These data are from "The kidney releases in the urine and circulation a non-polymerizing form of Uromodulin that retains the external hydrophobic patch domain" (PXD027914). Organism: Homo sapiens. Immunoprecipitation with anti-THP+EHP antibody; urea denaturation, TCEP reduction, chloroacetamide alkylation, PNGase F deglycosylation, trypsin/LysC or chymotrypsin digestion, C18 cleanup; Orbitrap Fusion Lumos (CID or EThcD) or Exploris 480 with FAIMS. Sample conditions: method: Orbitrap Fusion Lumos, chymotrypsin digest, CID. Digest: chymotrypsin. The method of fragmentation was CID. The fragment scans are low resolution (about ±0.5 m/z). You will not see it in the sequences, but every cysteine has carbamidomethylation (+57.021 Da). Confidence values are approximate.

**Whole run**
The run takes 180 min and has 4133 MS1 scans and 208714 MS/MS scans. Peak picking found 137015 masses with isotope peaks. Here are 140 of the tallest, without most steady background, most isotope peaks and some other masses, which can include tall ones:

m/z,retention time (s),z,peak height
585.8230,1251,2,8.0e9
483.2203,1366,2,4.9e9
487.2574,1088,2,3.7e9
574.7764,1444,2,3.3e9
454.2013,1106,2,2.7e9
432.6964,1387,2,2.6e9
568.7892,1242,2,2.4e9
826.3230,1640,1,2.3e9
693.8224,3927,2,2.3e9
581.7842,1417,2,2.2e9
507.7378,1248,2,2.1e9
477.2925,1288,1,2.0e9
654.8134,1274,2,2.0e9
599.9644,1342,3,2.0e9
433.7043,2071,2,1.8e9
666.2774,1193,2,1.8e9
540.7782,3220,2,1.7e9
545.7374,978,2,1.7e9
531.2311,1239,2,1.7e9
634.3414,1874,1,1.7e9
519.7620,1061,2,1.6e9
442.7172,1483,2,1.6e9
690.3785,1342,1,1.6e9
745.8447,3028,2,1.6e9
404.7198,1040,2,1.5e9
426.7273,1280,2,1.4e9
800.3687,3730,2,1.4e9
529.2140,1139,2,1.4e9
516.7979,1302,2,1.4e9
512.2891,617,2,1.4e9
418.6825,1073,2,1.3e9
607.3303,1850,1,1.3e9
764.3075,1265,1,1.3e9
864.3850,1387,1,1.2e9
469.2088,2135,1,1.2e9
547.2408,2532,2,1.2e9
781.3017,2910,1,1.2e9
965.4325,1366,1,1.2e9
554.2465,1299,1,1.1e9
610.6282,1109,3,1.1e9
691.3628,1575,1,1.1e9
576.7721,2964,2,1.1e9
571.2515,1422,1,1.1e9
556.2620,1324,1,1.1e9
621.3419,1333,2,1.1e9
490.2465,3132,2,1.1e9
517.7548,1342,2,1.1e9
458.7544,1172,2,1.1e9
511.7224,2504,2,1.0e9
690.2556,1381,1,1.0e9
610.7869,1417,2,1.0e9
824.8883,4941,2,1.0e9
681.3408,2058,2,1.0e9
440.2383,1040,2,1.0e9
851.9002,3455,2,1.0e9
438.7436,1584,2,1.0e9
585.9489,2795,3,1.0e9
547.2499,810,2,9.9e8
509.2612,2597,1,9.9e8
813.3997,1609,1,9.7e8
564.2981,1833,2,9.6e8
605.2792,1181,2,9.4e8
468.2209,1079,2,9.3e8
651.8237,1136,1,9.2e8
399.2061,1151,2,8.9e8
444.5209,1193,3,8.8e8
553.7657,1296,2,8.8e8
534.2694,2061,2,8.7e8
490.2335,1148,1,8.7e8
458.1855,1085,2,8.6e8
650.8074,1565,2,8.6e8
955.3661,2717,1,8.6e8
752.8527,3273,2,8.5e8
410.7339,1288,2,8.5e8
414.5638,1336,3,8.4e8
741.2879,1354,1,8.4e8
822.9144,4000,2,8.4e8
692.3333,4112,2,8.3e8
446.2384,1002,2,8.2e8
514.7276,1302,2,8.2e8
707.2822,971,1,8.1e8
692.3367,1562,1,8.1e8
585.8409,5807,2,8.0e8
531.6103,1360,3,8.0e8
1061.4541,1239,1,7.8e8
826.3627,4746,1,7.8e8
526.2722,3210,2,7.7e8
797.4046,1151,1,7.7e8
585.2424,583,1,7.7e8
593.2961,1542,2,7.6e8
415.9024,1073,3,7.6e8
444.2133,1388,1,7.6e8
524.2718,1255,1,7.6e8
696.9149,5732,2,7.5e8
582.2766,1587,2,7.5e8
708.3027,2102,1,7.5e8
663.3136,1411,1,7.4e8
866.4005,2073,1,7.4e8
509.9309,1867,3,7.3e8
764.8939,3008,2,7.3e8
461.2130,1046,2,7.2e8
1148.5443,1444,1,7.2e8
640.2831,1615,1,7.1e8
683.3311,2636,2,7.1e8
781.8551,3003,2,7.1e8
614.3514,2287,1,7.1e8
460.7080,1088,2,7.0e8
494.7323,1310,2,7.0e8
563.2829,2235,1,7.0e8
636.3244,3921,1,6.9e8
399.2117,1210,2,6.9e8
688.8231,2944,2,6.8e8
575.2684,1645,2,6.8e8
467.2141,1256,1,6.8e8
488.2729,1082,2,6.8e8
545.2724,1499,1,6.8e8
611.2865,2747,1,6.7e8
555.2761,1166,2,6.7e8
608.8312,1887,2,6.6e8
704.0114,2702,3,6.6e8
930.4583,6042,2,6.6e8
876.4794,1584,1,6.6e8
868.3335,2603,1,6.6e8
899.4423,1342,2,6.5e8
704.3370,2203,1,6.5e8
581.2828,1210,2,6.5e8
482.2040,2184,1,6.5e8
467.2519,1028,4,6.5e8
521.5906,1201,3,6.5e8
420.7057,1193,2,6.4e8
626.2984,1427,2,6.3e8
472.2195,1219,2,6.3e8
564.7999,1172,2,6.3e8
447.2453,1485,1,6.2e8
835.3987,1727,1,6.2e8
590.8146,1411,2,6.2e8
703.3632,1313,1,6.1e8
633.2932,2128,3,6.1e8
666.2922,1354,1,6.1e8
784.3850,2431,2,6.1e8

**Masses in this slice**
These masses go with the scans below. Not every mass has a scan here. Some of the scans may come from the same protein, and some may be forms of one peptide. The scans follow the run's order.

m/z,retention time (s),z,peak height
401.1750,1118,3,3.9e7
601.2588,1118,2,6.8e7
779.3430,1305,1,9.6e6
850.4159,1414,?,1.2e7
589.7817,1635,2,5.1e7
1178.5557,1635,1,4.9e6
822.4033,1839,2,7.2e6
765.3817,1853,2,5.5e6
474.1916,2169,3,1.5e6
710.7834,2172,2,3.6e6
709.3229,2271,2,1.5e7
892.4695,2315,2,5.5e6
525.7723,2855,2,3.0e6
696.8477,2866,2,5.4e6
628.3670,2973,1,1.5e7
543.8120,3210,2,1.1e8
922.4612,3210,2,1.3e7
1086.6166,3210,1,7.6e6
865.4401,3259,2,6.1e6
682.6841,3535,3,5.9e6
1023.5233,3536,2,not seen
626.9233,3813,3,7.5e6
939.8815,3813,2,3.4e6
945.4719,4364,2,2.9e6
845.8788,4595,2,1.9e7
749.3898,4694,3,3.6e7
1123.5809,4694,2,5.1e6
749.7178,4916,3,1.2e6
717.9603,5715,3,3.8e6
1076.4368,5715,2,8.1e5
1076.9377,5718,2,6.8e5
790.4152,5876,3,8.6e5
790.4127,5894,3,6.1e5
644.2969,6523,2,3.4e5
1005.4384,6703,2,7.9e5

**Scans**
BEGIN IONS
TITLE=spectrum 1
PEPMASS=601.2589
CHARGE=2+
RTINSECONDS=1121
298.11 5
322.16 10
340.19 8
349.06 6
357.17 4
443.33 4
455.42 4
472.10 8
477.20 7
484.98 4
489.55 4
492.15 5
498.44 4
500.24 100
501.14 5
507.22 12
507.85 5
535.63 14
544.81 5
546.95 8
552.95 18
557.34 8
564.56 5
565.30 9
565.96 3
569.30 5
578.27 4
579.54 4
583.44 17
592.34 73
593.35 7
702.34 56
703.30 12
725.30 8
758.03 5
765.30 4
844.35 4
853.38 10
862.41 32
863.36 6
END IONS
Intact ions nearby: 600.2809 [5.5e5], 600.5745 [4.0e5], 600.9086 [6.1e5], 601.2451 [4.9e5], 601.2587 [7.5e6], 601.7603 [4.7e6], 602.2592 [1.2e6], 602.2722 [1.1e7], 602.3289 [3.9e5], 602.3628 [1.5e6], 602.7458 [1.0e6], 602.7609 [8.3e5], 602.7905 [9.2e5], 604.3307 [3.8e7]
Assignment: SDHCPKGACGL, 99%
From: Vitelline membrane outer layer protein 1 homolog (VMO1, Q7Z5L0)
Peak annotations: b3-H2O (322.16), b3 (340.19), y3 (349.06), a4 (472.10), y5 (477.20), b4 or y9 2+ (500.24), b9 2+ (507.22), b10 2+ (535.63), precursor-H2O 2+ (592.34), y7 (702.34), y7 13C (703.30), b6 (725.30), b7-NH3 (765.30), y8-H2O (844.35), b8 (853.38), y8 (862.41), y8 13C (863.36)

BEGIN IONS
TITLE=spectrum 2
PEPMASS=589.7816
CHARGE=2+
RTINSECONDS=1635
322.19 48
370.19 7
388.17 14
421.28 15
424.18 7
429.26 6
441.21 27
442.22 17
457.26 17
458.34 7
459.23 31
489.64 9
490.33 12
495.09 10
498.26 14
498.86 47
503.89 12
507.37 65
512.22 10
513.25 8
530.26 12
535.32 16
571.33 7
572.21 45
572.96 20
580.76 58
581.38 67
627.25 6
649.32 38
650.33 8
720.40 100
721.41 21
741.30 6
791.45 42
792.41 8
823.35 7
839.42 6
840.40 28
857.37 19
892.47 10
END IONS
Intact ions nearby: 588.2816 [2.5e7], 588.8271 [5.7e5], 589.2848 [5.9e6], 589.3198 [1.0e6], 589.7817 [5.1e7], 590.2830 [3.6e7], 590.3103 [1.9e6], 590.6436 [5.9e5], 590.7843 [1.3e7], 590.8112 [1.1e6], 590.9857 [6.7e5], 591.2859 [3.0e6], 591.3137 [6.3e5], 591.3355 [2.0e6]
Assignment: GDNTAANNVRF, 99%
From: Vitelline membrane outer layer protein 1 homolog (VMO1, Q7Z5L0)
Peak annotations: y2 (322.19), b4-H2O (370.19), b4 (388.17), y3 (421.28), b5-H2O (441.21), b5 (459.23), y9 2+ (503.89), b10 2+ (507.37), b6-H2O (512.22), b6 (530.26), y4 (535.32), precursor-H2O 2+ (580.76), b7-NH3 (627.25), y5 (649.32), y5 13C (650.33), y6 (720.40), y6 13C (721.41), b8-NH3 (741.30), y7 (791.45), y7 13C (792.41), b9-H2O (839.42), b9-NH3 (840.40), b9 (857.37), y8 (892.47)

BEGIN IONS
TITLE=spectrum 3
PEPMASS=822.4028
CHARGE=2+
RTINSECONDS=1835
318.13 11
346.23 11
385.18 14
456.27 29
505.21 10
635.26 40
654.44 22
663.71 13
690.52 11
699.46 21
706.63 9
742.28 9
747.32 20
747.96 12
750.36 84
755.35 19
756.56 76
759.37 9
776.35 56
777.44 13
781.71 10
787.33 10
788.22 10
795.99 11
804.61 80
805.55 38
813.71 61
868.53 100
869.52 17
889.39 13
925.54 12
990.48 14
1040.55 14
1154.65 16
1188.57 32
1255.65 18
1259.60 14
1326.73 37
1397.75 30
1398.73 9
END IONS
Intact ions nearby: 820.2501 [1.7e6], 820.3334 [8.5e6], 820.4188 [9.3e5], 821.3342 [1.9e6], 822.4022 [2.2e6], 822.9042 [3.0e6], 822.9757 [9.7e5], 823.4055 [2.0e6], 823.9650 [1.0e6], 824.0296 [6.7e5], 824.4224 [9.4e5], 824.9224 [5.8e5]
Assignment: RVEAPTTLGDNTAANN, 99%
From: Vitelline membrane outer layer protein 1 homolog (VMO1, Q7Z5L0)
Peak annotations: y3 (318.13), b3 (385.18), b4 (456.27), b6 (654.44), b14 2+ (699.46), b7 (755.35), b15 2+ (756.56), y8-NH3 (759.37), y8 (776.35), y8 13C (777.44), precursor-H2O 2+ (813.71), b8 (868.53), b8 13C (869.52), y9 (889.39), b9 (925.54), y10 (990.48), b10 (1040.55), b11 (1154.65), y12 (1188.57), b12 (1255.65), y13 (1259.60), b13 (1326.73), b14 (1397.75), b14 13C (1398.73)

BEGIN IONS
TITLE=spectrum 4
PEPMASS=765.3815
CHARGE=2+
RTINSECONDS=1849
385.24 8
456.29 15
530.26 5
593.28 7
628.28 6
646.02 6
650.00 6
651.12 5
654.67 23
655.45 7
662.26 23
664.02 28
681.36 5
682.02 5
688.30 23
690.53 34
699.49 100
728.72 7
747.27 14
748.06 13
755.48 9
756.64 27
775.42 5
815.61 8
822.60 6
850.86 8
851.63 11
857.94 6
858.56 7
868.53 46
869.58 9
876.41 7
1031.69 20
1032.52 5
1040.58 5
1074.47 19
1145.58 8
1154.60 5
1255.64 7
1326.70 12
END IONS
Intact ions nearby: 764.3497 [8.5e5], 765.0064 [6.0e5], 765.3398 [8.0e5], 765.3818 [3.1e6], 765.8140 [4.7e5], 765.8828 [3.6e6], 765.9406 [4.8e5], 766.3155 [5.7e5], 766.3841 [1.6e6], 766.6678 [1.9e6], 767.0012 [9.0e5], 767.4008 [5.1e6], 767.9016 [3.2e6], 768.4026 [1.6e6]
Against scan 3, the neutral mass is about 114.04 Da lighter. The peaks in common include scan 3's b4, b7, b8, b10, b11, b12, b13 and b14 2+. Shifted by that mass: scan 3's y8 to 662.26 (y7 here), y9 to 775.42 (y8 here), y10 to 876.41 (y9 here), y12 to 1074.47 (y11 here), y13 to 1145.58 (y12 here).
Assignment: RVEAPTTLGDNTAAN, 99%
From: Vitelline membrane outer layer protein 1 homolog (VMO1, Q7Z5L0)
Peak annotations: b3 (385.24), b4 (456.29), y7 (662.26), b13 2+ (664.02), b14-H2O 2+ (690.53), b14 2+ (699.49), b7 (755.48), precursor-H2O 2+ (756.64), y8 (775.42), b8-NH3 (851.63), y9-H2O (858.56), b8 (868.53), b8 13C (869.58), y9 (876.41), b10 (1040.58), y11 (1074.47), y12 (1145.58), b11 (1154.60), b12 (1255.64), b13 (1326.70)

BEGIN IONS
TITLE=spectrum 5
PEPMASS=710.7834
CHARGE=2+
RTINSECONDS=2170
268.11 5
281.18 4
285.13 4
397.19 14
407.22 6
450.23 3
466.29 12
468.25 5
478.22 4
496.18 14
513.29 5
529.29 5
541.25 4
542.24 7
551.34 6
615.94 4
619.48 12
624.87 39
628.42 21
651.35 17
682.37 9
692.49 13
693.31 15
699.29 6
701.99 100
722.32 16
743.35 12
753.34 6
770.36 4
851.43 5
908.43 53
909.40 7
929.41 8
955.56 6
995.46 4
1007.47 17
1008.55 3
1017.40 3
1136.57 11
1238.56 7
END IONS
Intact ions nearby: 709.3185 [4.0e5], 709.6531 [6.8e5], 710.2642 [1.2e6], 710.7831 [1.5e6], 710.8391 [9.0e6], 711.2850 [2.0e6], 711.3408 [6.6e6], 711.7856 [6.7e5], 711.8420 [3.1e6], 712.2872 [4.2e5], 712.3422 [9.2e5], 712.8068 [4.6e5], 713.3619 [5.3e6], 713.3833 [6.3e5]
Assignment: GDFGDWSDHCPK, 99%
From: Vitelline membrane outer layer protein 1 homolog (VMO1, Q7Z5L0)
Peak annotations: y4 (541.25), y9-H2O 2+ (542.24), y9 2+ (551.34), y10 2+ (624.87), y11 2+ (682.37), precursor-H2O 2+ (701.99), y6 (743.35), y7 (929.41), b9 (1017.40)

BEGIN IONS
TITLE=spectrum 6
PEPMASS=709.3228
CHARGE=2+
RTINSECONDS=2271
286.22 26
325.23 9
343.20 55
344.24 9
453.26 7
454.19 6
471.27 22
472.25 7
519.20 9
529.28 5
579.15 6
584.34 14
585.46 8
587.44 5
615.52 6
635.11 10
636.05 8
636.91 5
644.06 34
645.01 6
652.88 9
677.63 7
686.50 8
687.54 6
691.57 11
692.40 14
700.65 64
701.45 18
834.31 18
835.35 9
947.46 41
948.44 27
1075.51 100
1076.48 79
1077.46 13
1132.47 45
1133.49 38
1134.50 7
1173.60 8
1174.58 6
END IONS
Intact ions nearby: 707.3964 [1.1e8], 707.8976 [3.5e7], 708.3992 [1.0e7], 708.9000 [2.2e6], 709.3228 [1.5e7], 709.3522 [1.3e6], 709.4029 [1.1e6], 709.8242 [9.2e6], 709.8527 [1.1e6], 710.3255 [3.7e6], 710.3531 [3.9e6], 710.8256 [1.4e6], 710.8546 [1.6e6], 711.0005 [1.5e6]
Assignment: RCSDGEELQGPGL, 99%
From: Vitelline membrane outer layer protein 1 homolog (VMO1, Q7Z5L0)
Peak annotations: y3 (286.22), y4-H2O (325.23), y4 (343.20), y5-H2O (453.26), y5 (471.27), y5 13C (472.25), b4 (519.20), y6 (584.34), b11 2+ (615.52), b12 2+ (644.06), precursor-H2O 2+ (700.65), b7 (834.31), b7 13C (835.35), b8 (947.46), b8 13C (948.44), b9 (1075.51), b9 13C (1076.48), b10 (1132.47), b10 13C (1133.49)

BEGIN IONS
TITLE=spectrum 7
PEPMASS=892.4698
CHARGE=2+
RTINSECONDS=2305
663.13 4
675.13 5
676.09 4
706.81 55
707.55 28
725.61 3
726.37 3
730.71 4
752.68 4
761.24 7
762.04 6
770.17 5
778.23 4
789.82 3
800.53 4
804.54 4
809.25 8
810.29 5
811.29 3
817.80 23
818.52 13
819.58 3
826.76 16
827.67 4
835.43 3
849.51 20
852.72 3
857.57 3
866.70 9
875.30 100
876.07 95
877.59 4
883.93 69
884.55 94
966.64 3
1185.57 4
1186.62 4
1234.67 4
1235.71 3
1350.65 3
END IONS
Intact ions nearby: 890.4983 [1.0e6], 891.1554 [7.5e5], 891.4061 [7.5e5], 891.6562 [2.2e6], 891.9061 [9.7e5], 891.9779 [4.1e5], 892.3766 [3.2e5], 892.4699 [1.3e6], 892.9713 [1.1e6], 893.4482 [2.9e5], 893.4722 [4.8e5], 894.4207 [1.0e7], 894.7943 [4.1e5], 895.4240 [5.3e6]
Assignment: QTKIQGPRGLGDDTALN, 75%; or something else, 25%
From: Vitelline membrane outer layer protein 1 homolog (VMO1, Q7Z5L0), if the peptide is right
Peak annotations: y8 (818.52), y8 13C (819.58), b16 2+ (826.76), y9 (875.30), precursor-H2O 2+ (883.93), b9 (966.64), y12 (1185.57), y12 13C (1186.62), b12-NH3 (1234.67), b12-NH3 13C (1235.71)

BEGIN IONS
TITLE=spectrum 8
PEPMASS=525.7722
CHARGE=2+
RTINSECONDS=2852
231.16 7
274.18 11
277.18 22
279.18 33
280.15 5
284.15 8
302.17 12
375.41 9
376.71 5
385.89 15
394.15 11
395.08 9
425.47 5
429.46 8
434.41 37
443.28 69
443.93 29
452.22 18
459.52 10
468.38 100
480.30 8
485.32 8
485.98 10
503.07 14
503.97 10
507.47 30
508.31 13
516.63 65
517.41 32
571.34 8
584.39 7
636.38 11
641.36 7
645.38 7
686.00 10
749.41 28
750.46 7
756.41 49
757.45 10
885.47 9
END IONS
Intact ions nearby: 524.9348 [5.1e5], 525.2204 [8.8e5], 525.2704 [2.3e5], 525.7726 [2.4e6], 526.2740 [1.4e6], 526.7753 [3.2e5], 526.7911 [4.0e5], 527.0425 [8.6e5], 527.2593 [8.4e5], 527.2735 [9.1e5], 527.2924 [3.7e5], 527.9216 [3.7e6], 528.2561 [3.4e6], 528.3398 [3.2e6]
Assignment: DWLRGKEF, 99%
Peak annotations: a2 (274.18), y2-H2O (277.18), b2-H2O (284.15), b2 (302.17), y6 2+ (375.41), b7 2+ (443.28), y7 2+ (468.38), y4 (480.30), precursor-H2O 2+ (516.63), b4 (571.34), y5 (636.38), y6 (749.41), y6 13C (750.46), b6 (756.41), b6 13C (757.45), b7 (885.47)

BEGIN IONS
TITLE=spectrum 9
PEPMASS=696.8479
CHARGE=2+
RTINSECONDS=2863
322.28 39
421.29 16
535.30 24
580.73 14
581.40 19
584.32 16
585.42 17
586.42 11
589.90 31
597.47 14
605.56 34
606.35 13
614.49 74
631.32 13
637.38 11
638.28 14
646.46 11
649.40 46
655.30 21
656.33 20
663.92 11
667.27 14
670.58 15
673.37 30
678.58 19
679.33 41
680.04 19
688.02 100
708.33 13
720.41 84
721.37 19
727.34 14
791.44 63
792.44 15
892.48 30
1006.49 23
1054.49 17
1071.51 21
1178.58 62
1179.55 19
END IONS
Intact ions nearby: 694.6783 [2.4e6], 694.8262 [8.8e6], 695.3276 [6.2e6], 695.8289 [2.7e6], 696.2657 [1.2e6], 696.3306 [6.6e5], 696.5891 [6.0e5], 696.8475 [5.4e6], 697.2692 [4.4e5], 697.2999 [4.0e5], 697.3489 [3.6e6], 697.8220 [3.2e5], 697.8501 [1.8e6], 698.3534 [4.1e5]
Compared with scan 2, the neutral mass is about 214.13 Da heavier. Recurring here: scan 2's y2, y3, y4, y5, y6, y7 and y8. Shifted by that mass, divided by the ion's charge: that scan's b5 to 673.37 (b7 here), b9 to 1071.51 (b11 here), b10 2+ to 614.49 (b12 2+ here).
Assignment: TLGDNTAANNVRF, 99%
From: Vitelline membrane outer layer protein 1 homolog (VMO1, Q7Z5L0)
Peak annotations: y2 (322.28), y3 (421.29), y4 (535.30), b6-H2O (584.32), y11 2+ (589.90), b12 2+ (614.49), y5-H2O (631.32), y12-H2O 2+ (637.38), y12 2+ (646.46), y5 (649.40), b7-H2O (655.30), b7 (673.37), precursor-H2O 2+ (688.02), y6 (720.41), y6 13C (721.37), b8-NH3 (727.34), y7 (791.44), y7 13C (792.44), y8 (892.48), y9 (1006.49), b11-NH3 (1054.49), b11 (1071.51), y11 (1178.58), y11 13C (1179.55)

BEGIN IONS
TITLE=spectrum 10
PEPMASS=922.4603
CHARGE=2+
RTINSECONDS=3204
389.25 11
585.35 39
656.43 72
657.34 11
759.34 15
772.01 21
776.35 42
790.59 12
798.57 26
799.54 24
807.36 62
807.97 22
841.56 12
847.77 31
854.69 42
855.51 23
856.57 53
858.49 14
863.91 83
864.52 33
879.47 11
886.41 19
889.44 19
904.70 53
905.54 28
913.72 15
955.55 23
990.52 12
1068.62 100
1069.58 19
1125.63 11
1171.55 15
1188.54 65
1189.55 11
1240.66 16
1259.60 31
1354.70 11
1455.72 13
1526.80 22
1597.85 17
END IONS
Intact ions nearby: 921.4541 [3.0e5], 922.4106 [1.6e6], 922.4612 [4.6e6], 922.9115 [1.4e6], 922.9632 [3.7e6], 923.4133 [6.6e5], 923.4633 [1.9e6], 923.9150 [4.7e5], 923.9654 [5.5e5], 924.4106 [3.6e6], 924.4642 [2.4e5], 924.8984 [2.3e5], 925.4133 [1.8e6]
Relative to scan 3, the neutral mass is about 200.12 Da heavier. Recurring here: scan 3's y8, y9, y10, y12 and y13. Shifted by that mass: scan 3's b3 to 585.35 (b5 here), b4 to 656.43 (b6 here), b6 to 854.69 (b8 here), b7 to 955.55 (b9 here), b8 to 1068.62 (b10 here).
Assignment: SLRVEAPTTLGDNTAANN, 99%
From: Vitelline membrane outer layer protein 1 homolog (VMO1, Q7Z5L0)
Peak annotations: y4 (389.25), b5 (585.35), b6 (656.43), b6 13C (657.34), y8-NH3 (759.34), y8 (776.35), b8 (854.69), b8 13C (855.51), b17 2+ (856.57), y9 (889.44), precursor-H2O 2+ (913.72), b9 (955.55), y10 (990.52), b10 (1068.62), b10 13C (1069.58), b11 (1125.63), y12-NH3 (1171.55), y12 (1188.54), y12 13C (1189.55), b12 (1240.66), y13 (1259.60), b13 (1354.70), b14 (1455.72), b15 (1526.80), b16 (1597.85)

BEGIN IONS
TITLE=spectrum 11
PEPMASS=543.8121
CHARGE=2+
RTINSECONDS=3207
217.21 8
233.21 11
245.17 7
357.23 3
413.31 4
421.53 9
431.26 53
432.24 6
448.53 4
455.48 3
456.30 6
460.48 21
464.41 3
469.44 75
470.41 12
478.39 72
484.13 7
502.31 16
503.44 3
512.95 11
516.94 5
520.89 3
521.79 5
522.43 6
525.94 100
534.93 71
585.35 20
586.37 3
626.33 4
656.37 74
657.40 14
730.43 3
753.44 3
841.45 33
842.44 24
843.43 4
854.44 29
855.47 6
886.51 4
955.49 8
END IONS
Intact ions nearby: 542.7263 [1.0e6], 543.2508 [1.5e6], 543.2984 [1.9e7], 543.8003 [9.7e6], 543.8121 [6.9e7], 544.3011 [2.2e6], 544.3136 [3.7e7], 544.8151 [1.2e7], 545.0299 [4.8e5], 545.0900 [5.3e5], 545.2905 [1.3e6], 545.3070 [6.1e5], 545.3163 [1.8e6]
Relative to scan 10, the neutral mass is about 757.30 Da lighter. The peaks in common include scan 10's b5, b6, b8 and b9. Moved by the same mass, divided by the ion's charge: scan 10's b17 2+ to 478.39 (b9 2+ here), y10 to 233.21 (y2 here), y12 to 431.26 (y4 here), y13 to 502.31 (y5 here).
Assignment: SLRVEAPTTL, 99%
From: Vitelline membrane outer layer protein 1 homolog (VMO1, Q7Z5L0)
Peak annotations: y2 (233.21), b3 (357.23), y4-H2O (413.31), y4 (431.26), y4 13C (432.24), b4 (456.30), b9 2+ (478.39), y5 (502.31), y5 13C (503.44), precursor-H2O 2+ (534.93), b5 (585.35), b5 13C (586.37), b6 (656.37), b6 13C (657.40), y7 (730.43), b7 (753.44), b8 (854.44), b8 13C (855.47), y8 (886.51), b9 (955.49)

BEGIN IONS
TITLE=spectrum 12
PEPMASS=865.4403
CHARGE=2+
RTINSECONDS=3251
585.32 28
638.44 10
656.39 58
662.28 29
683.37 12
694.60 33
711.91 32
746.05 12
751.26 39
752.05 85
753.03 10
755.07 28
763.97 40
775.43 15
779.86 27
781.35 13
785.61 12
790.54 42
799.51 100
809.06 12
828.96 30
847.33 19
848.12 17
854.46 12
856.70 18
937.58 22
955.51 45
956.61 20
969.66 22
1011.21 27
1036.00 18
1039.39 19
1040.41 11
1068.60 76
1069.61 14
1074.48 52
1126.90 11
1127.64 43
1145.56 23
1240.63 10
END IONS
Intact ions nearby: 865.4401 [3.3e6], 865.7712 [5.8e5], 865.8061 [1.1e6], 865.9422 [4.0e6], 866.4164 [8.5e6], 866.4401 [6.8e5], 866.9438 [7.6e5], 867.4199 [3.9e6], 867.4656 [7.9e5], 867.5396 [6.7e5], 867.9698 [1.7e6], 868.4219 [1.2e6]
Relative to scan 10, the neutral mass is about 114.04 Da lighter. Recurring here: scan 10's b5, b6, b8, b9, b10 and b12. Moved by the same mass, divided by the ion's charge: scan 10's b17 2+ to 799.51 (b16 2+ here), y8 to 662.28 (y7 here), y9 to 775.43 (y8 here), y12 to 1074.48 (y11 here), y13 to 1145.56 (y12 here).
Assignment: SLRVEAPTTLGDNTAAN, 99%
From: Vitelline membrane outer layer protein 1 homolog (VMO1, Q7Z5L0)
Peak annotations: b5 (585.32), b6-H2O (638.44), b6 (656.39), y7 (662.28), b15 2+ (763.97), y8 (775.43), b16 2+ (799.51), b8 (854.46), precursor-H2O 2+ (856.70), b9-H2O (937.58), b9 (955.51), b9 13C (956.61), b10 (1068.60), b10 13C (1069.61), y11 (1074.48), y12 (1145.56), b12 (1240.63)

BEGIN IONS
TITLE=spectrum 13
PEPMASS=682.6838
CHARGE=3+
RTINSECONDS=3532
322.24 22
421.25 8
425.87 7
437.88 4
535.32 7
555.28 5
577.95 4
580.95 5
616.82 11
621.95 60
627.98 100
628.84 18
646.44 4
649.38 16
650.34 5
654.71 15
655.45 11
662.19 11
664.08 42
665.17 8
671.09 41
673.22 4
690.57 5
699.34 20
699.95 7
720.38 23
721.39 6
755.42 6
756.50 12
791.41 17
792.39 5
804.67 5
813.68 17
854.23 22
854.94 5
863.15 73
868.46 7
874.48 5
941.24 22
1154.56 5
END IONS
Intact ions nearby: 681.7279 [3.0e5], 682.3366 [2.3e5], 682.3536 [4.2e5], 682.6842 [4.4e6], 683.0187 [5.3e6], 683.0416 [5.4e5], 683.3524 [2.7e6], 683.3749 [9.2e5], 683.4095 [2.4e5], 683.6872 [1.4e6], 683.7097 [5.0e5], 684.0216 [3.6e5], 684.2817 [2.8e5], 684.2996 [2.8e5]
Against scan 3, this peptide measures about 402.24 Da heavier. Shared peaks include scan 3's b7, b8, b11, b14 2+ and b15 2+. Moved by the same mass: that scan's y3 to 720.38 (y6 here).
Assignment: RVEAPTTLGDNTAANNVRF, 99%
From: Vitelline membrane outer layer protein 1 homolog (VMO1, Q7Z5L0)
Peak annotations: y2 (322.24), y3 (421.25), b11 2+ (577.95), y11-H2O 2+ (580.95), b18 3+ (627.98), y12 2+ (646.44), y5 (649.38), y5 13C (650.34), b13 2+ (664.08), b14 2+ (699.34), y6 (720.38), y6 13C (721.39), b7 (755.42), b15 2+ (756.50), y7 (791.41), y7 13C (792.39), b16 2+ (813.68), b17-H2O 2+ (854.23), b17 2+ (863.15), b8 (868.46), y8-H2O (874.48), b18 2+ (941.24), b11 (1154.56)

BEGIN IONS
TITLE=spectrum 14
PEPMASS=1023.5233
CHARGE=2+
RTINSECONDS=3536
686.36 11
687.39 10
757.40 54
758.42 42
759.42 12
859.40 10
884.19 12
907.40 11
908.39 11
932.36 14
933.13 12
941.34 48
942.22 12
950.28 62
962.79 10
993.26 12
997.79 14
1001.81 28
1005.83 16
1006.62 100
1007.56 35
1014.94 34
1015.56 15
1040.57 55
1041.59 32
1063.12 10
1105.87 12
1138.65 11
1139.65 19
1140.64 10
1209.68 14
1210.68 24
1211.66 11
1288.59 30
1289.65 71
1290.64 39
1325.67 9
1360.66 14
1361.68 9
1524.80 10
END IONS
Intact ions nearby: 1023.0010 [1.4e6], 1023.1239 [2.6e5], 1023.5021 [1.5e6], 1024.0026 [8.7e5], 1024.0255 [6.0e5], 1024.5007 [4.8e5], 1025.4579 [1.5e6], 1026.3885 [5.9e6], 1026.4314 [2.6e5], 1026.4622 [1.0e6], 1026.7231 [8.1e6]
Assignment: RVEAPTTLGDNTAANNVRF, 60%; or something else, 40%
From: Vitelline membrane outer layer protein 1 homolog (VMO1, Q7Z5L0), if the peptide is right
Peak annotations: b9-H2O (907.40), b9-NH3 (908.39), y9 (1006.62), y9 13C (1007.56), precursor-H2O 2+ (1014.94), b10 (1040.57), b10 13C (1041.59)

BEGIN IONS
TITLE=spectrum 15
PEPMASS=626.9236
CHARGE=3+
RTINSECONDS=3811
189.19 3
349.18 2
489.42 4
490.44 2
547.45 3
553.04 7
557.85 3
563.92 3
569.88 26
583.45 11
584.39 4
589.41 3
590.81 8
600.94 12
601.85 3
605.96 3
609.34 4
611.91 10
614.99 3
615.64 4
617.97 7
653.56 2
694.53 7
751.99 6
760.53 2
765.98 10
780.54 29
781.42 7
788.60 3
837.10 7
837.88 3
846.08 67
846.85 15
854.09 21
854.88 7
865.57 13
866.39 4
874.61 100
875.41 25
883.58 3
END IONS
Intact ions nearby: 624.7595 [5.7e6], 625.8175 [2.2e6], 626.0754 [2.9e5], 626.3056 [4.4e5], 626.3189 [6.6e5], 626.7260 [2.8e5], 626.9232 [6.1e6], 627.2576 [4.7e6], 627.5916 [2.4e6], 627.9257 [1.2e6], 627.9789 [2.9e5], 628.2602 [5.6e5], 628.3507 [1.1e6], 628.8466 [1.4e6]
Compared with scan 1, the neutral mass is about 677.25 Da heavier. Recurring here: scan 1's y3. Shifted by that mass, divided by the ion's charge: scan 1's b9 2+ to 846.08 (b15 2+ here), b10 2+ to 874.61 (b16 2+ here).
Assignment: GDFGDWSDHCPKGACGL, 99%
From: Vitelline membrane outer layer protein 1 homolog (VMO1, Q7Z5L0)
Peak annotations: y2 (189.19), y3 (349.18), y10 2+ (557.85), y15 3+ (569.88), b16 3+ (583.45), b10 2+ (589.41), y12 2+ (694.53), y13 2+ (751.99), b14 2+ (765.98), y14 2+ (780.54), b15 2+ (846.08), y15 2+ (854.09), b16-H2O 2+ (865.57), b16 2+ (874.61)

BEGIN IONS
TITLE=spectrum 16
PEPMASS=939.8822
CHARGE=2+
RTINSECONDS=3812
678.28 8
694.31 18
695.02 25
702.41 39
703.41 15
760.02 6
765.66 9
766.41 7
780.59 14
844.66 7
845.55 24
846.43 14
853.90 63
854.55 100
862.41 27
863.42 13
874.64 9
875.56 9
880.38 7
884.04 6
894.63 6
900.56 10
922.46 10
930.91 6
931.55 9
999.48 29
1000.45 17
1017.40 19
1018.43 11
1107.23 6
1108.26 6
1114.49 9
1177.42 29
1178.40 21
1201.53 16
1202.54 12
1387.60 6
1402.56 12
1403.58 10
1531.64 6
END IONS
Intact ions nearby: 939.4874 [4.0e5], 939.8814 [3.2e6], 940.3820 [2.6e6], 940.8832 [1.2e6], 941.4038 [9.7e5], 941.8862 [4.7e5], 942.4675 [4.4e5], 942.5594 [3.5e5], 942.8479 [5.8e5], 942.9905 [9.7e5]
The same neutral mass as scan 15, in a different charge state and at about the same time. The peaks in common include that scan's y12 2+, y14 2+ and y15 2+.
Assignment: GDFGDWSDHCPKGACGL, 99%
From: Vitelline membrane outer layer protein 1 homolog (VMO1, Q7Z5L0)
Peak annotations: b6 (678.28), y12 2+ (694.31), y7 (702.41), y7 13C (703.41), y14 2+ (780.59), y15 2+ (853.90), y8 (862.41), y8 13C (863.42), b8 (880.38), precursor-H2O 2+ (930.91), y9 (999.48), y9 13C (1000.45), b9 (1017.40), b9 13C (1018.43), y10 (1114.49), b10 (1177.42), b10 13C (1178.40), y11 (1201.53), y11 13C (1202.54), y12 (1387.60), b12 (1402.56), b12 13C (1403.58)

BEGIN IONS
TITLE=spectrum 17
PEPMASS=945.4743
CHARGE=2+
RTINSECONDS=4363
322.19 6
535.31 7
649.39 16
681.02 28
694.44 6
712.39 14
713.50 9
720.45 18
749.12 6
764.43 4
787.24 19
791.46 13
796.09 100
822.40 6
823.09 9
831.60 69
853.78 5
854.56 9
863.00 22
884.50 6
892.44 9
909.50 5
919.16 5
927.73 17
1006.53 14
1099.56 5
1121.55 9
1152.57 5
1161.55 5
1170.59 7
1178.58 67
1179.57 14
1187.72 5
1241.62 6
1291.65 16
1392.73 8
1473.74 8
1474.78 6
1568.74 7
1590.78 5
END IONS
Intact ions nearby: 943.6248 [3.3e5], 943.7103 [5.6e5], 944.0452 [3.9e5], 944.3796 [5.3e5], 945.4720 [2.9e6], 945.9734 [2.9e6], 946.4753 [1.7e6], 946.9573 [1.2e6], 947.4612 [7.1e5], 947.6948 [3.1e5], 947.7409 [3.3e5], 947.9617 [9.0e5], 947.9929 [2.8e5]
Against scan 13, the neutral mass is about 156.10 Da lighter. Recurring here: that scan's y2, y5, y6 and y7. Moved by the same mass, divided by the ion's charge: that scan's b8 to 712.39 (b7 here), b18 2+ to 863.00 (b17 2+ here).
Assignment: VEAPTTLGDNTAANNVRF, 99%
From: Vitelline membrane outer layer protein 1 homolog (VMO1, Q7Z5L0)
Peak annotations: y2 (322.19), y4 (535.31), y5 (649.39), b7-H2O (694.44), b7 (712.39), y6 (720.45), y7 (791.46), y15 2+ (796.09), y16-H2O 2+ (822.40), y16 2+ (831.60), b17 2+ (863.00), b9 (884.50), y8 (892.44), y9 (1006.53), b11 (1099.56), y10 (1121.55), b12-H2O (1152.57), y11-NH3 (1161.55), b12 (1170.59), y11 (1178.58), y11 13C (1179.57), b13 (1241.62), y12 (1291.65), y13 (1392.73), b16 (1568.74), y15 (1590.78)

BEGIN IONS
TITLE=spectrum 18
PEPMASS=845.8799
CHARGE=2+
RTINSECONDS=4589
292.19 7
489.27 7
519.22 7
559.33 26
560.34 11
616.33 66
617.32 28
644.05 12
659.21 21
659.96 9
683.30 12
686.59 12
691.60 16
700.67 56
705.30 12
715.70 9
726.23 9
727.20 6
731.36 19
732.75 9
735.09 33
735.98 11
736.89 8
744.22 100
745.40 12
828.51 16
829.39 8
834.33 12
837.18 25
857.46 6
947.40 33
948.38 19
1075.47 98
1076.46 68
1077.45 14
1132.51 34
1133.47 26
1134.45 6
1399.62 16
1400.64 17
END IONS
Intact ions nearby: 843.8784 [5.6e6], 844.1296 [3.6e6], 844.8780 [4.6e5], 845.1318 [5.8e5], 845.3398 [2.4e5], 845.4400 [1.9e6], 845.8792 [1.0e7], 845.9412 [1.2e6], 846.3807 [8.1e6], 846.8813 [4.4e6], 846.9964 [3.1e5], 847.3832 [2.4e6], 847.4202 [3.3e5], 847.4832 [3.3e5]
Relative to scan 6, the neutral mass is about 273.11 Da heavier. Recurring here: that scan's b4, b7, b8, b9, b10 and b12 2+. Moved by the same mass: that scan's y3 to 559.33 (y5 here), y4 to 616.33 (y6 here), y5 to 744.22 (y7 here), y6 to 857.46 (y8 here).
Assignment: RCSDGEELQGPGLSW, 99%
From: Vitelline membrane outer layer protein 1 homolog (VMO1, Q7Z5L0)
Peak annotations: y2 (292.19), b4 (519.22), y5 (559.33), y5 13C (560.34), y6 (616.33), y6 13C (617.32), b12 2+ (644.05), b13 2+ (700.67), b6 (705.30), y7 (744.22), y7 13C (745.40), b7 (834.33), precursor-H2O 2+ (837.18), y8 (857.46), b8 (947.40), b8 13C (948.38), b9 (1075.47), b9 13C (1076.46), b10 (1132.51), b10 13C (1133.47), b13 (1399.62)

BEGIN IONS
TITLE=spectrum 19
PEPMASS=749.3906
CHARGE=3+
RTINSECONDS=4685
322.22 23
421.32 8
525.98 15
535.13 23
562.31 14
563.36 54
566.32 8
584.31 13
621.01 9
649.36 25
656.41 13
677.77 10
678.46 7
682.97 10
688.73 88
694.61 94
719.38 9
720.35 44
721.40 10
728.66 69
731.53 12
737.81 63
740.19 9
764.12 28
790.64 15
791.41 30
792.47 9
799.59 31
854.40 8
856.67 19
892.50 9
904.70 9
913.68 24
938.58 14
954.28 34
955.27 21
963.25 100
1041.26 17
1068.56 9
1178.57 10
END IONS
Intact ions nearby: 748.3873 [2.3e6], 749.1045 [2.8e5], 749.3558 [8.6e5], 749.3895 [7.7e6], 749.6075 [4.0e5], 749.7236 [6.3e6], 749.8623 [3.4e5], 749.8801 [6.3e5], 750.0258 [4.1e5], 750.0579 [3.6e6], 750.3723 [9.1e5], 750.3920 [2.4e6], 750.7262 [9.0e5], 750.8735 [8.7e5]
Compared with scan 13, this peptide measures about 200.12 Da heavier. Recurring here: that scan's y2, y3, y5, y6 and y7. Shifted by that mass, divided by the ion's charge: that scan's b8 to 1068.56 (b10 here), b11 2+ to 677.77 (b13 2+ here), b13 2+ to 764.12 (b15 2+ here), b14 2+ to 799.59 (b16 2+ here), b15 2+ to 856.67 (b17 2+ here).
Assignment: SLRVEAPTTLGDNTAANNVRF, 99%
From: Vitelline membrane outer layer protein 1 homolog (VMO1, Q7Z5L0)
Peak annotations: y2 (322.22), y3 (421.32), b10-H2O 2+ (525.98), b10 2+ or y4 (535.13), b11 2+ (563.36), b12 2+ (621.01), y5 (649.36), b6 (656.41), b13 2+ (677.77), y19 3+ (682.97), b20 3+ (694.61), b14-H2O 2+ (719.38), y6 (720.35), y6 13C (721.40), b14 2+ (728.66), b15 2+ (764.12), b16-H2O 2+ (790.64), y7 (791.41), y7 13C (792.47), b16 2+ (799.59), b8 (854.40), b17 2+ (856.67), y8 (892.50), b18 2+ (913.68), b9-NH3 (938.58), b19 2+ (963.25), b20 2+ (1041.26), b10 (1068.56), y11 (1178.57)

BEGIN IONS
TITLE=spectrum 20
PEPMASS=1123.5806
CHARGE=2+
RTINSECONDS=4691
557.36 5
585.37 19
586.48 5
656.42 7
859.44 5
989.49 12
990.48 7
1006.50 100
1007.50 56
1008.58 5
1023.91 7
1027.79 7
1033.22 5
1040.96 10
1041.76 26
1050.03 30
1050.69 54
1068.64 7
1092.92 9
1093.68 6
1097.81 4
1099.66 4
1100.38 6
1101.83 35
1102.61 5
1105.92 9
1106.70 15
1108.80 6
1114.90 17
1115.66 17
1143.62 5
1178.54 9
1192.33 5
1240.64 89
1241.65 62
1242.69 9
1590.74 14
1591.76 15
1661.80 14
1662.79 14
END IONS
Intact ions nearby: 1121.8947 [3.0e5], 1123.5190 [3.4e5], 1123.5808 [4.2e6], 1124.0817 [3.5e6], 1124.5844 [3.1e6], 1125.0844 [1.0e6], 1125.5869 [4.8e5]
Same neutral mass as scan 19, in a different charge state and at about the same time. Shared peaks include that scan's b6, b10, b20 2+ and y11.
Assignment: SLRVEAPTTLGDNTAANNVRF, 90%
From: Vitelline membrane outer layer protein 1 homolog (VMO1, Q7Z5L0)
Peak annotations: a5 (557.36), b5 (585.37), b5 13C (586.48), b6 (656.42), y9-NH3 (989.49), y9-NH3 13C (990.48), y9 (1006.50), y9 13C (1007.50), b20 2+ (1040.96), b10 (1068.64), precursor-H2O 2+ (1114.90), y11 (1178.54), b12 (1240.64), b12 13C (1241.65), y15 (1590.74), y15 13C (1591.76), y16 (1661.80), y16 13C (1662.79)

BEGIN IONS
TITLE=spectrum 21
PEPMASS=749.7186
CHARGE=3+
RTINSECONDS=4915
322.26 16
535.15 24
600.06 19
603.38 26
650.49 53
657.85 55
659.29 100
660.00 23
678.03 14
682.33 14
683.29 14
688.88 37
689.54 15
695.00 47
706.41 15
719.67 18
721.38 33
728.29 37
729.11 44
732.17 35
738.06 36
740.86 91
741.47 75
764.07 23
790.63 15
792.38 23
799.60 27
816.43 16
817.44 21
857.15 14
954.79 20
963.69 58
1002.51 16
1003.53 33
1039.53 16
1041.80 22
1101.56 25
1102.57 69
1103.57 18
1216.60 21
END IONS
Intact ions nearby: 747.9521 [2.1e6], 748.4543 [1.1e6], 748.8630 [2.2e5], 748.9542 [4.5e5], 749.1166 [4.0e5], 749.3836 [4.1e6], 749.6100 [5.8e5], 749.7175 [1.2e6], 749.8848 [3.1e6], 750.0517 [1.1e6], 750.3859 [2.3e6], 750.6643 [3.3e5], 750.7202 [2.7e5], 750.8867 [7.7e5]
Against scan 19, the neutral mass is about 0.98 Da heavier. The peaks in common include that scan's b14 2+, b15 2+, b16 2+, b17 2+, b19 2+, b20 3+, y2 and y19 3+.
Assignment: SLRVEAPTTLGDNTAAN(+0.98)NVRF, 85%; or something else, 15%
From: Vitelline membrane outer layer protein 1 homolog (VMO1, Q7Z5L0)
Peak annotations: y2 (322.26), y4 or b10 2+ (535.15), y5 (650.49), b13 2+ (678.03), y19 3+ (683.29), b20 3+ (695.00), y6 (721.38), b14 2+ (728.29), b15 2+ (764.07), b16-H2O 2+ (790.63), y7 (792.38), b16 2+ (799.60), b17 2+ (857.15), b19 2+ (963.69), b20 2+ (1041.80)

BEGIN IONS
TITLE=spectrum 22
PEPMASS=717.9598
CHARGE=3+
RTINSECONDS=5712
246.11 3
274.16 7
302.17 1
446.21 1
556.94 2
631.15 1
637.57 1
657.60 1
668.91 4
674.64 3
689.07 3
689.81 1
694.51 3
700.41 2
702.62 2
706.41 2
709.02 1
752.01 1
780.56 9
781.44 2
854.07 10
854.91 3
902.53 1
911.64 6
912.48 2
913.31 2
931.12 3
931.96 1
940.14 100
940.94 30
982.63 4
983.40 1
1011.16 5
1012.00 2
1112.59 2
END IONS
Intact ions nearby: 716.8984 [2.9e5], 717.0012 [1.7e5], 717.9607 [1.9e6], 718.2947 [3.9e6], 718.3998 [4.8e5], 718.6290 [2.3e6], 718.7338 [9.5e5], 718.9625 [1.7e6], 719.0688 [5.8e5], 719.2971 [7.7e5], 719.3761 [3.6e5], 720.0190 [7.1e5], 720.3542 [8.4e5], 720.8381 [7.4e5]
Compared with scan 16, the neutral mass is about 273.11 Da heavier. Recurring here: that scan's y12 2+, y14 2+ and y15 2+.
Assignment: SWGDFGDWSDHCPKGACGL, 99%
From: Vitelline membrane outer layer protein 1 homolog (VMO1, Q7Z5L0)
Peak annotations: a2 (246.11), b2 (274.16), y18 3+ (689.07), y12 2+ (694.51), y14 2+ (780.56), y15 2+ (854.07), y16 2+ (911.64), y17-H2O 2+ (931.12), y17 2+ (940.14), b17 2+ (982.63), b18 2+ (1011.16)

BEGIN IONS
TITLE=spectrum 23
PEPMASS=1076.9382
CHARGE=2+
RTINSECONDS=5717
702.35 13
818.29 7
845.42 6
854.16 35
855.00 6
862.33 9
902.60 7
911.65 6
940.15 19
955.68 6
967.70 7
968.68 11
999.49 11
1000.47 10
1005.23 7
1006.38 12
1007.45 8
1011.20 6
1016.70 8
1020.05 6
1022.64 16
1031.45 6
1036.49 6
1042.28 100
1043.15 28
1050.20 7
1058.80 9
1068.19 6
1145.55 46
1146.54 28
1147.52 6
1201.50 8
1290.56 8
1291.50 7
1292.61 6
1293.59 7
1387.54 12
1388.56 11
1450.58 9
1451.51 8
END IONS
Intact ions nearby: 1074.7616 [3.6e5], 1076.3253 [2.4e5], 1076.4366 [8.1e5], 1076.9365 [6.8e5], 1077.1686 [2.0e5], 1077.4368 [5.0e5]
Assignment: SWGDFGDWSDHCPKGACGL isolated at M+1, 99%
From: Vitelline membrane outer layer protein 1 homolog (VMO1, Q7Z5L0)
Peak annotations: y7 (702.35), y15 2+ (854.16), y8 (862.33), y17 2+ (940.15), y9 (999.49), y11 (1201.50), b11 (1290.56), b11 13C (1291.50), y12 (1387.54), y12 13C (1388.56), b12 (1450.58), b12 13C (1451.51)

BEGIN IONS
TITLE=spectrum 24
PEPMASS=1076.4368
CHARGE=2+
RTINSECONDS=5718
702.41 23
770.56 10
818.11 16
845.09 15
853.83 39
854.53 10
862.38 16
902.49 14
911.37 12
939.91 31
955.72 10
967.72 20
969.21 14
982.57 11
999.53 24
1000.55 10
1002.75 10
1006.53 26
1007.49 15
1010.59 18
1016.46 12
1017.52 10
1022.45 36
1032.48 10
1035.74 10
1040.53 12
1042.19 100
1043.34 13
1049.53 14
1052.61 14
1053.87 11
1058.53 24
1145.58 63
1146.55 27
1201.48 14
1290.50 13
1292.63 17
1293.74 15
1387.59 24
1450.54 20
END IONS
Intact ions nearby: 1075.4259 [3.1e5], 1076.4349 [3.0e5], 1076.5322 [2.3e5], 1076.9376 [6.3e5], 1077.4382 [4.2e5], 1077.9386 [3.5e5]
The same neutral mass as scan 22, at another charge and at about the same time. The peaks in common include scan 22's y15 2+, y16 2+ and y17 2+.
Assignment: SWGDFGDWSDHCPKGACGL, 99%
From: Vitelline membrane outer layer protein 1 homolog (VMO1, Q7Z5L0)
Peak annotations: y7 (702.41), y15 2+ (853.83), y8 (862.38), b16 2+ or y16-H2O 2+ (902.49), y16 2+ (911.37), y17 2+ (939.91), y9 (999.53), y9 13C (1000.55), y11 (1201.48), b11 (1290.50), y12 (1387.59), b12 (1450.54)

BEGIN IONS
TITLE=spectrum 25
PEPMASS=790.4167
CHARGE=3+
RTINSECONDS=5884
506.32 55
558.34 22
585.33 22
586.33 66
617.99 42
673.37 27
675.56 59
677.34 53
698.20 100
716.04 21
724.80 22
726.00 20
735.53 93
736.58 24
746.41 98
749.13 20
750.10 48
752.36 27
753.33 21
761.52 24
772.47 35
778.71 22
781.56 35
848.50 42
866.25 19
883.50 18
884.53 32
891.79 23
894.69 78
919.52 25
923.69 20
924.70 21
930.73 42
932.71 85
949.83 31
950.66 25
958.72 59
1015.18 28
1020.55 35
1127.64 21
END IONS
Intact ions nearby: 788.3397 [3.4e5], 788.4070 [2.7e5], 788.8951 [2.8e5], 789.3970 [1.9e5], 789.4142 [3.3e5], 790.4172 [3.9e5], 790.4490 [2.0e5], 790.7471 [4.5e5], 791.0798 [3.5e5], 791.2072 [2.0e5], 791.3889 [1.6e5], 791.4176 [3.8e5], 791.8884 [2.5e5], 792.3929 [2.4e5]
Assignment: (-17.03)-QTKIQGPRGLGDDTALNDARLF, 90%
From: Vitelline membrane outer layer protein 1 homolog (VMO1, Q7Z5L0)
Peak annotations: y4 (506.32), b12 2+ (617.99), b13 2+ (675.56), y19 3+ (677.34), y6 or b21 3+ (735.53), b15-H2O 2+ (752.36), b15 2+ (761.52), y7 (848.50), y16 2+ or b17-H2O 2+ (866.25), y17 2+ (894.69), y8 (919.52), b18-H2O 2+ (923.69), b18 2+ (932.71), y18 2+ (958.72), y19 2+ (1015.18), y9 (1020.55)

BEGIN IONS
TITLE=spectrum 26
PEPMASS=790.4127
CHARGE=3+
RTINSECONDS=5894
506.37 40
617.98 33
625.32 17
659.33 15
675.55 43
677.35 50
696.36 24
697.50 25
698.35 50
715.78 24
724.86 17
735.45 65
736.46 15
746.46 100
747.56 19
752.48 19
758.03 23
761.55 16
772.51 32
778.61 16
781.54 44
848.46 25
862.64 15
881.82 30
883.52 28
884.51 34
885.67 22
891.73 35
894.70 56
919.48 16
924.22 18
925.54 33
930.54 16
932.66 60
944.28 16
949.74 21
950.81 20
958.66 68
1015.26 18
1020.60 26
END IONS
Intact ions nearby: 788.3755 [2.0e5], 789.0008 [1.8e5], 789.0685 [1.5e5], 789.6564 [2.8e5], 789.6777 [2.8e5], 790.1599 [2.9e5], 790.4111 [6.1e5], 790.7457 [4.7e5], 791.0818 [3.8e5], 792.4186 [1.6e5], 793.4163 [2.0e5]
The same precursor as scan 25 and at about the same time. The peaks in common include scan 25's y4, y7, y8, y9, y17 2+, y18 2+, y19 2+ and y19 3+.
Assignment: (-17.03)-QTKIQGPRGLGDDTALNDARLF, 99%
From: Vitelline membrane outer layer protein 1 homolog (VMO1, Q7Z5L0)
Peak annotations: y4 (506.37), b12 2+ (617.98), b13 2+ (675.55), y19 3+ (677.35), y6 (735.45), b15-H2O 2+ (752.48), b15 2+ (761.55), y7 (848.46), y17 2+ (894.70), y8 (919.48), b18 2+ (932.66), y18 2+ (958.66), y19 2+ (1015.26), y9 (1020.60)

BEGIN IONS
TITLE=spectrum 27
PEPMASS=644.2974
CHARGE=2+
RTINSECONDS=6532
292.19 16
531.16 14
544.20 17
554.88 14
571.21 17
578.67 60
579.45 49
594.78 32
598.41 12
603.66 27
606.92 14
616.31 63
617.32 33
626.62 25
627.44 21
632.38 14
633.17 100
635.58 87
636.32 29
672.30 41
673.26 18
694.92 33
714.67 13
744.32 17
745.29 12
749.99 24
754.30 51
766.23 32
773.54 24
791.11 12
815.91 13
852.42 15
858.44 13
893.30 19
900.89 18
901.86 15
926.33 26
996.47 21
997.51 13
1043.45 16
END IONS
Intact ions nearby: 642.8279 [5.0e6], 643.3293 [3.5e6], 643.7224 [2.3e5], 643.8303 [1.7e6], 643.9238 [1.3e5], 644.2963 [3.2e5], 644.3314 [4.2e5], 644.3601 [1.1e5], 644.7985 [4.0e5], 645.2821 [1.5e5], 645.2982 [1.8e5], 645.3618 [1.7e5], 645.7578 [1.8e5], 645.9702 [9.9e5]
Assignment: DGEELQGPGLSW, 40%; or something else, 60%
From: Vitelline membrane outer layer protein 1 homolog (VMO1, Q7Z5L0), if the peptide is right
Peak annotations: y2 (292.19), b5 (544.20), y6 (616.31), y6 13C (617.32), precursor-H2O 2+ (635.58), b6 (672.30), b6 13C (673.26), y7 (744.32), b10 (996.47), b10 13C (997.51)

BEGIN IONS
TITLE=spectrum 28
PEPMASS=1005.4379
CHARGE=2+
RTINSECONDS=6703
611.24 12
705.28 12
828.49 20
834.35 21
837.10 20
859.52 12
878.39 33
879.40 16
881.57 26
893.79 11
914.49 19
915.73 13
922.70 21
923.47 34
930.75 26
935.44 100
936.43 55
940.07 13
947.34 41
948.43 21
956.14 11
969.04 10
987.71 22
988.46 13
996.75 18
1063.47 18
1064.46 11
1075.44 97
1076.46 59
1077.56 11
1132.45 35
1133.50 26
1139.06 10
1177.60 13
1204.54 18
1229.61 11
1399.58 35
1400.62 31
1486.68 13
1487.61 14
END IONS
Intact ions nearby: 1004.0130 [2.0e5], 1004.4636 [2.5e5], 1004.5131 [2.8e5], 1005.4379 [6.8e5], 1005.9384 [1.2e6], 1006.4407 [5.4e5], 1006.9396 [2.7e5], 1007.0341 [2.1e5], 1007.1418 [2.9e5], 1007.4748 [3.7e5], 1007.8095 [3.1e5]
Compared with scan 18, this peptide measures about 319.12 Da heavier. Shared peaks include that scan's b6, b7, b8, b9, b10 and b13. Shifted by that mass: that scan's y2 to 611.24 (y5 here), y5 to 878.39 (y8 here), y6 to 935.44 (y9 here), y7 to 1063.47 (y10 here).
Assignment: RCSDGEELQGPGLSWGDF, 99%
From: Vitelline membrane outer layer protein 1 homolog (VMO1, Q7Z5L0)
Peak annotations: y5 (611.24), b6 (705.28), b7 (834.35), b15 2+ (837.10), y8 (878.39), y8 13C (879.40), y9 (935.44), y9 13C (936.43), b8 (947.34), b8 13C (948.43), precursor-H2O 2+ (996.75), y10 (1063.47), y10 13C (1064.46), b9 (1075.44), b9 13C (1076.46), b10 (1132.45), b10 13C (1133.50), b11 (1229.61), b13 (1399.58), b13 13C (1400.62), b14 (1486.68), b14 13C (1487.61)

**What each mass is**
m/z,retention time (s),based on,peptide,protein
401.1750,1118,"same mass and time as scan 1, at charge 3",SDHCPKGACGL,VMO1
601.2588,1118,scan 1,SDHCPKGACGL,VMO1
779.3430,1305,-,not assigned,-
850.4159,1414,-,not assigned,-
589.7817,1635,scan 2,GDNTAANNVRF,VMO1
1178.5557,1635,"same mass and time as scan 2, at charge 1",GDNTAANNVRF,VMO1
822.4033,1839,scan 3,RVEAPTTLGDNTAANN,VMO1
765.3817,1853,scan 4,RVEAPTTLGDNTAAN,VMO1
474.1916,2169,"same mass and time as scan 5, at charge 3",GDFGDWSDHCPK,VMO1
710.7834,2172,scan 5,GDFGDWSDHCPK,VMO1
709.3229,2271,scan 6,RCSDGEELQGPGL,VMO1
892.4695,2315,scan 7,QTKIQGPRGLGDDTALN (uncertain),"VMO1, if the peptide is right"
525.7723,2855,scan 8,DWLRGKEF,-
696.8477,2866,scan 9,TLGDNTAANNVRF,VMO1
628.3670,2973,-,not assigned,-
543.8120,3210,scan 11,SLRVEAPTTL,VMO1
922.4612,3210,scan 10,SLRVEAPTTLGDNTAANN,VMO1
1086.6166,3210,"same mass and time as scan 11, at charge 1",SLRVEAPTTL,VMO1
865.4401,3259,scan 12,SLRVEAPTTLGDNTAAN,VMO1
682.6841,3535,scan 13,RVEAPTTLGDNTAANNVRF,VMO1
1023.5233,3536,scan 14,RVEAPTTLGDNTAANNVRF (uncertain),"VMO1, if the peptide is right"
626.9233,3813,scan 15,GDFGDWSDHCPKGACGL,VMO1
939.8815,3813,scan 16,GDFGDWSDHCPKGACGL,VMO1
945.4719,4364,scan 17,VEAPTTLGDNTAANNVRF,VMO1
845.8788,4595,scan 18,RCSDGEELQGPGLSW,VMO1
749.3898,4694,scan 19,SLRVEAPTTLGDNTAANNVRF,VMO1
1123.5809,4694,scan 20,SLRVEAPTTLGDNTAANNVRF,VMO1
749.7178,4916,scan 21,SLRVEAPTTLGDNTAAN(+0.98)NVRF,VMO1
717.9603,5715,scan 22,SWGDFGDWSDHCPKGACGL,VMO1
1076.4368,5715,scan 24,SWGDFGDWSDHCPKGACGL,VMO1
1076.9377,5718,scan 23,SWGDFGDWSDHCPKGACGL isolated at M+1,VMO1
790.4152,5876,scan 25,(-17.03)-QTKIQGPRGLGDDTALNDARLF,VMO1
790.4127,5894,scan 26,(-17.03)-QTKIQGPRGLGDDTALNDARLF,VMO1
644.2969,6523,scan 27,DGEELQGPGLSW (only a guess),"VMO1, if the peptide is right"
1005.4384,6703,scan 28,RCSDGEELQGPGLSWGDF,VMO1

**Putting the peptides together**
- Scans 1, 2, 3, 4, 5, 6, 9, 10, 11, 12, 13, 15, 16, 17, 18, 19, 20, 21, 22, 23, 24, 25, 26 and 28: 18 peptides of Vitelline membrane outer layer protein 1 homolog (VMO1, Q7Z5L0). These scans cover residues 124-198 of its 202 residues. Scans 7, 14 and 27 may belong here too.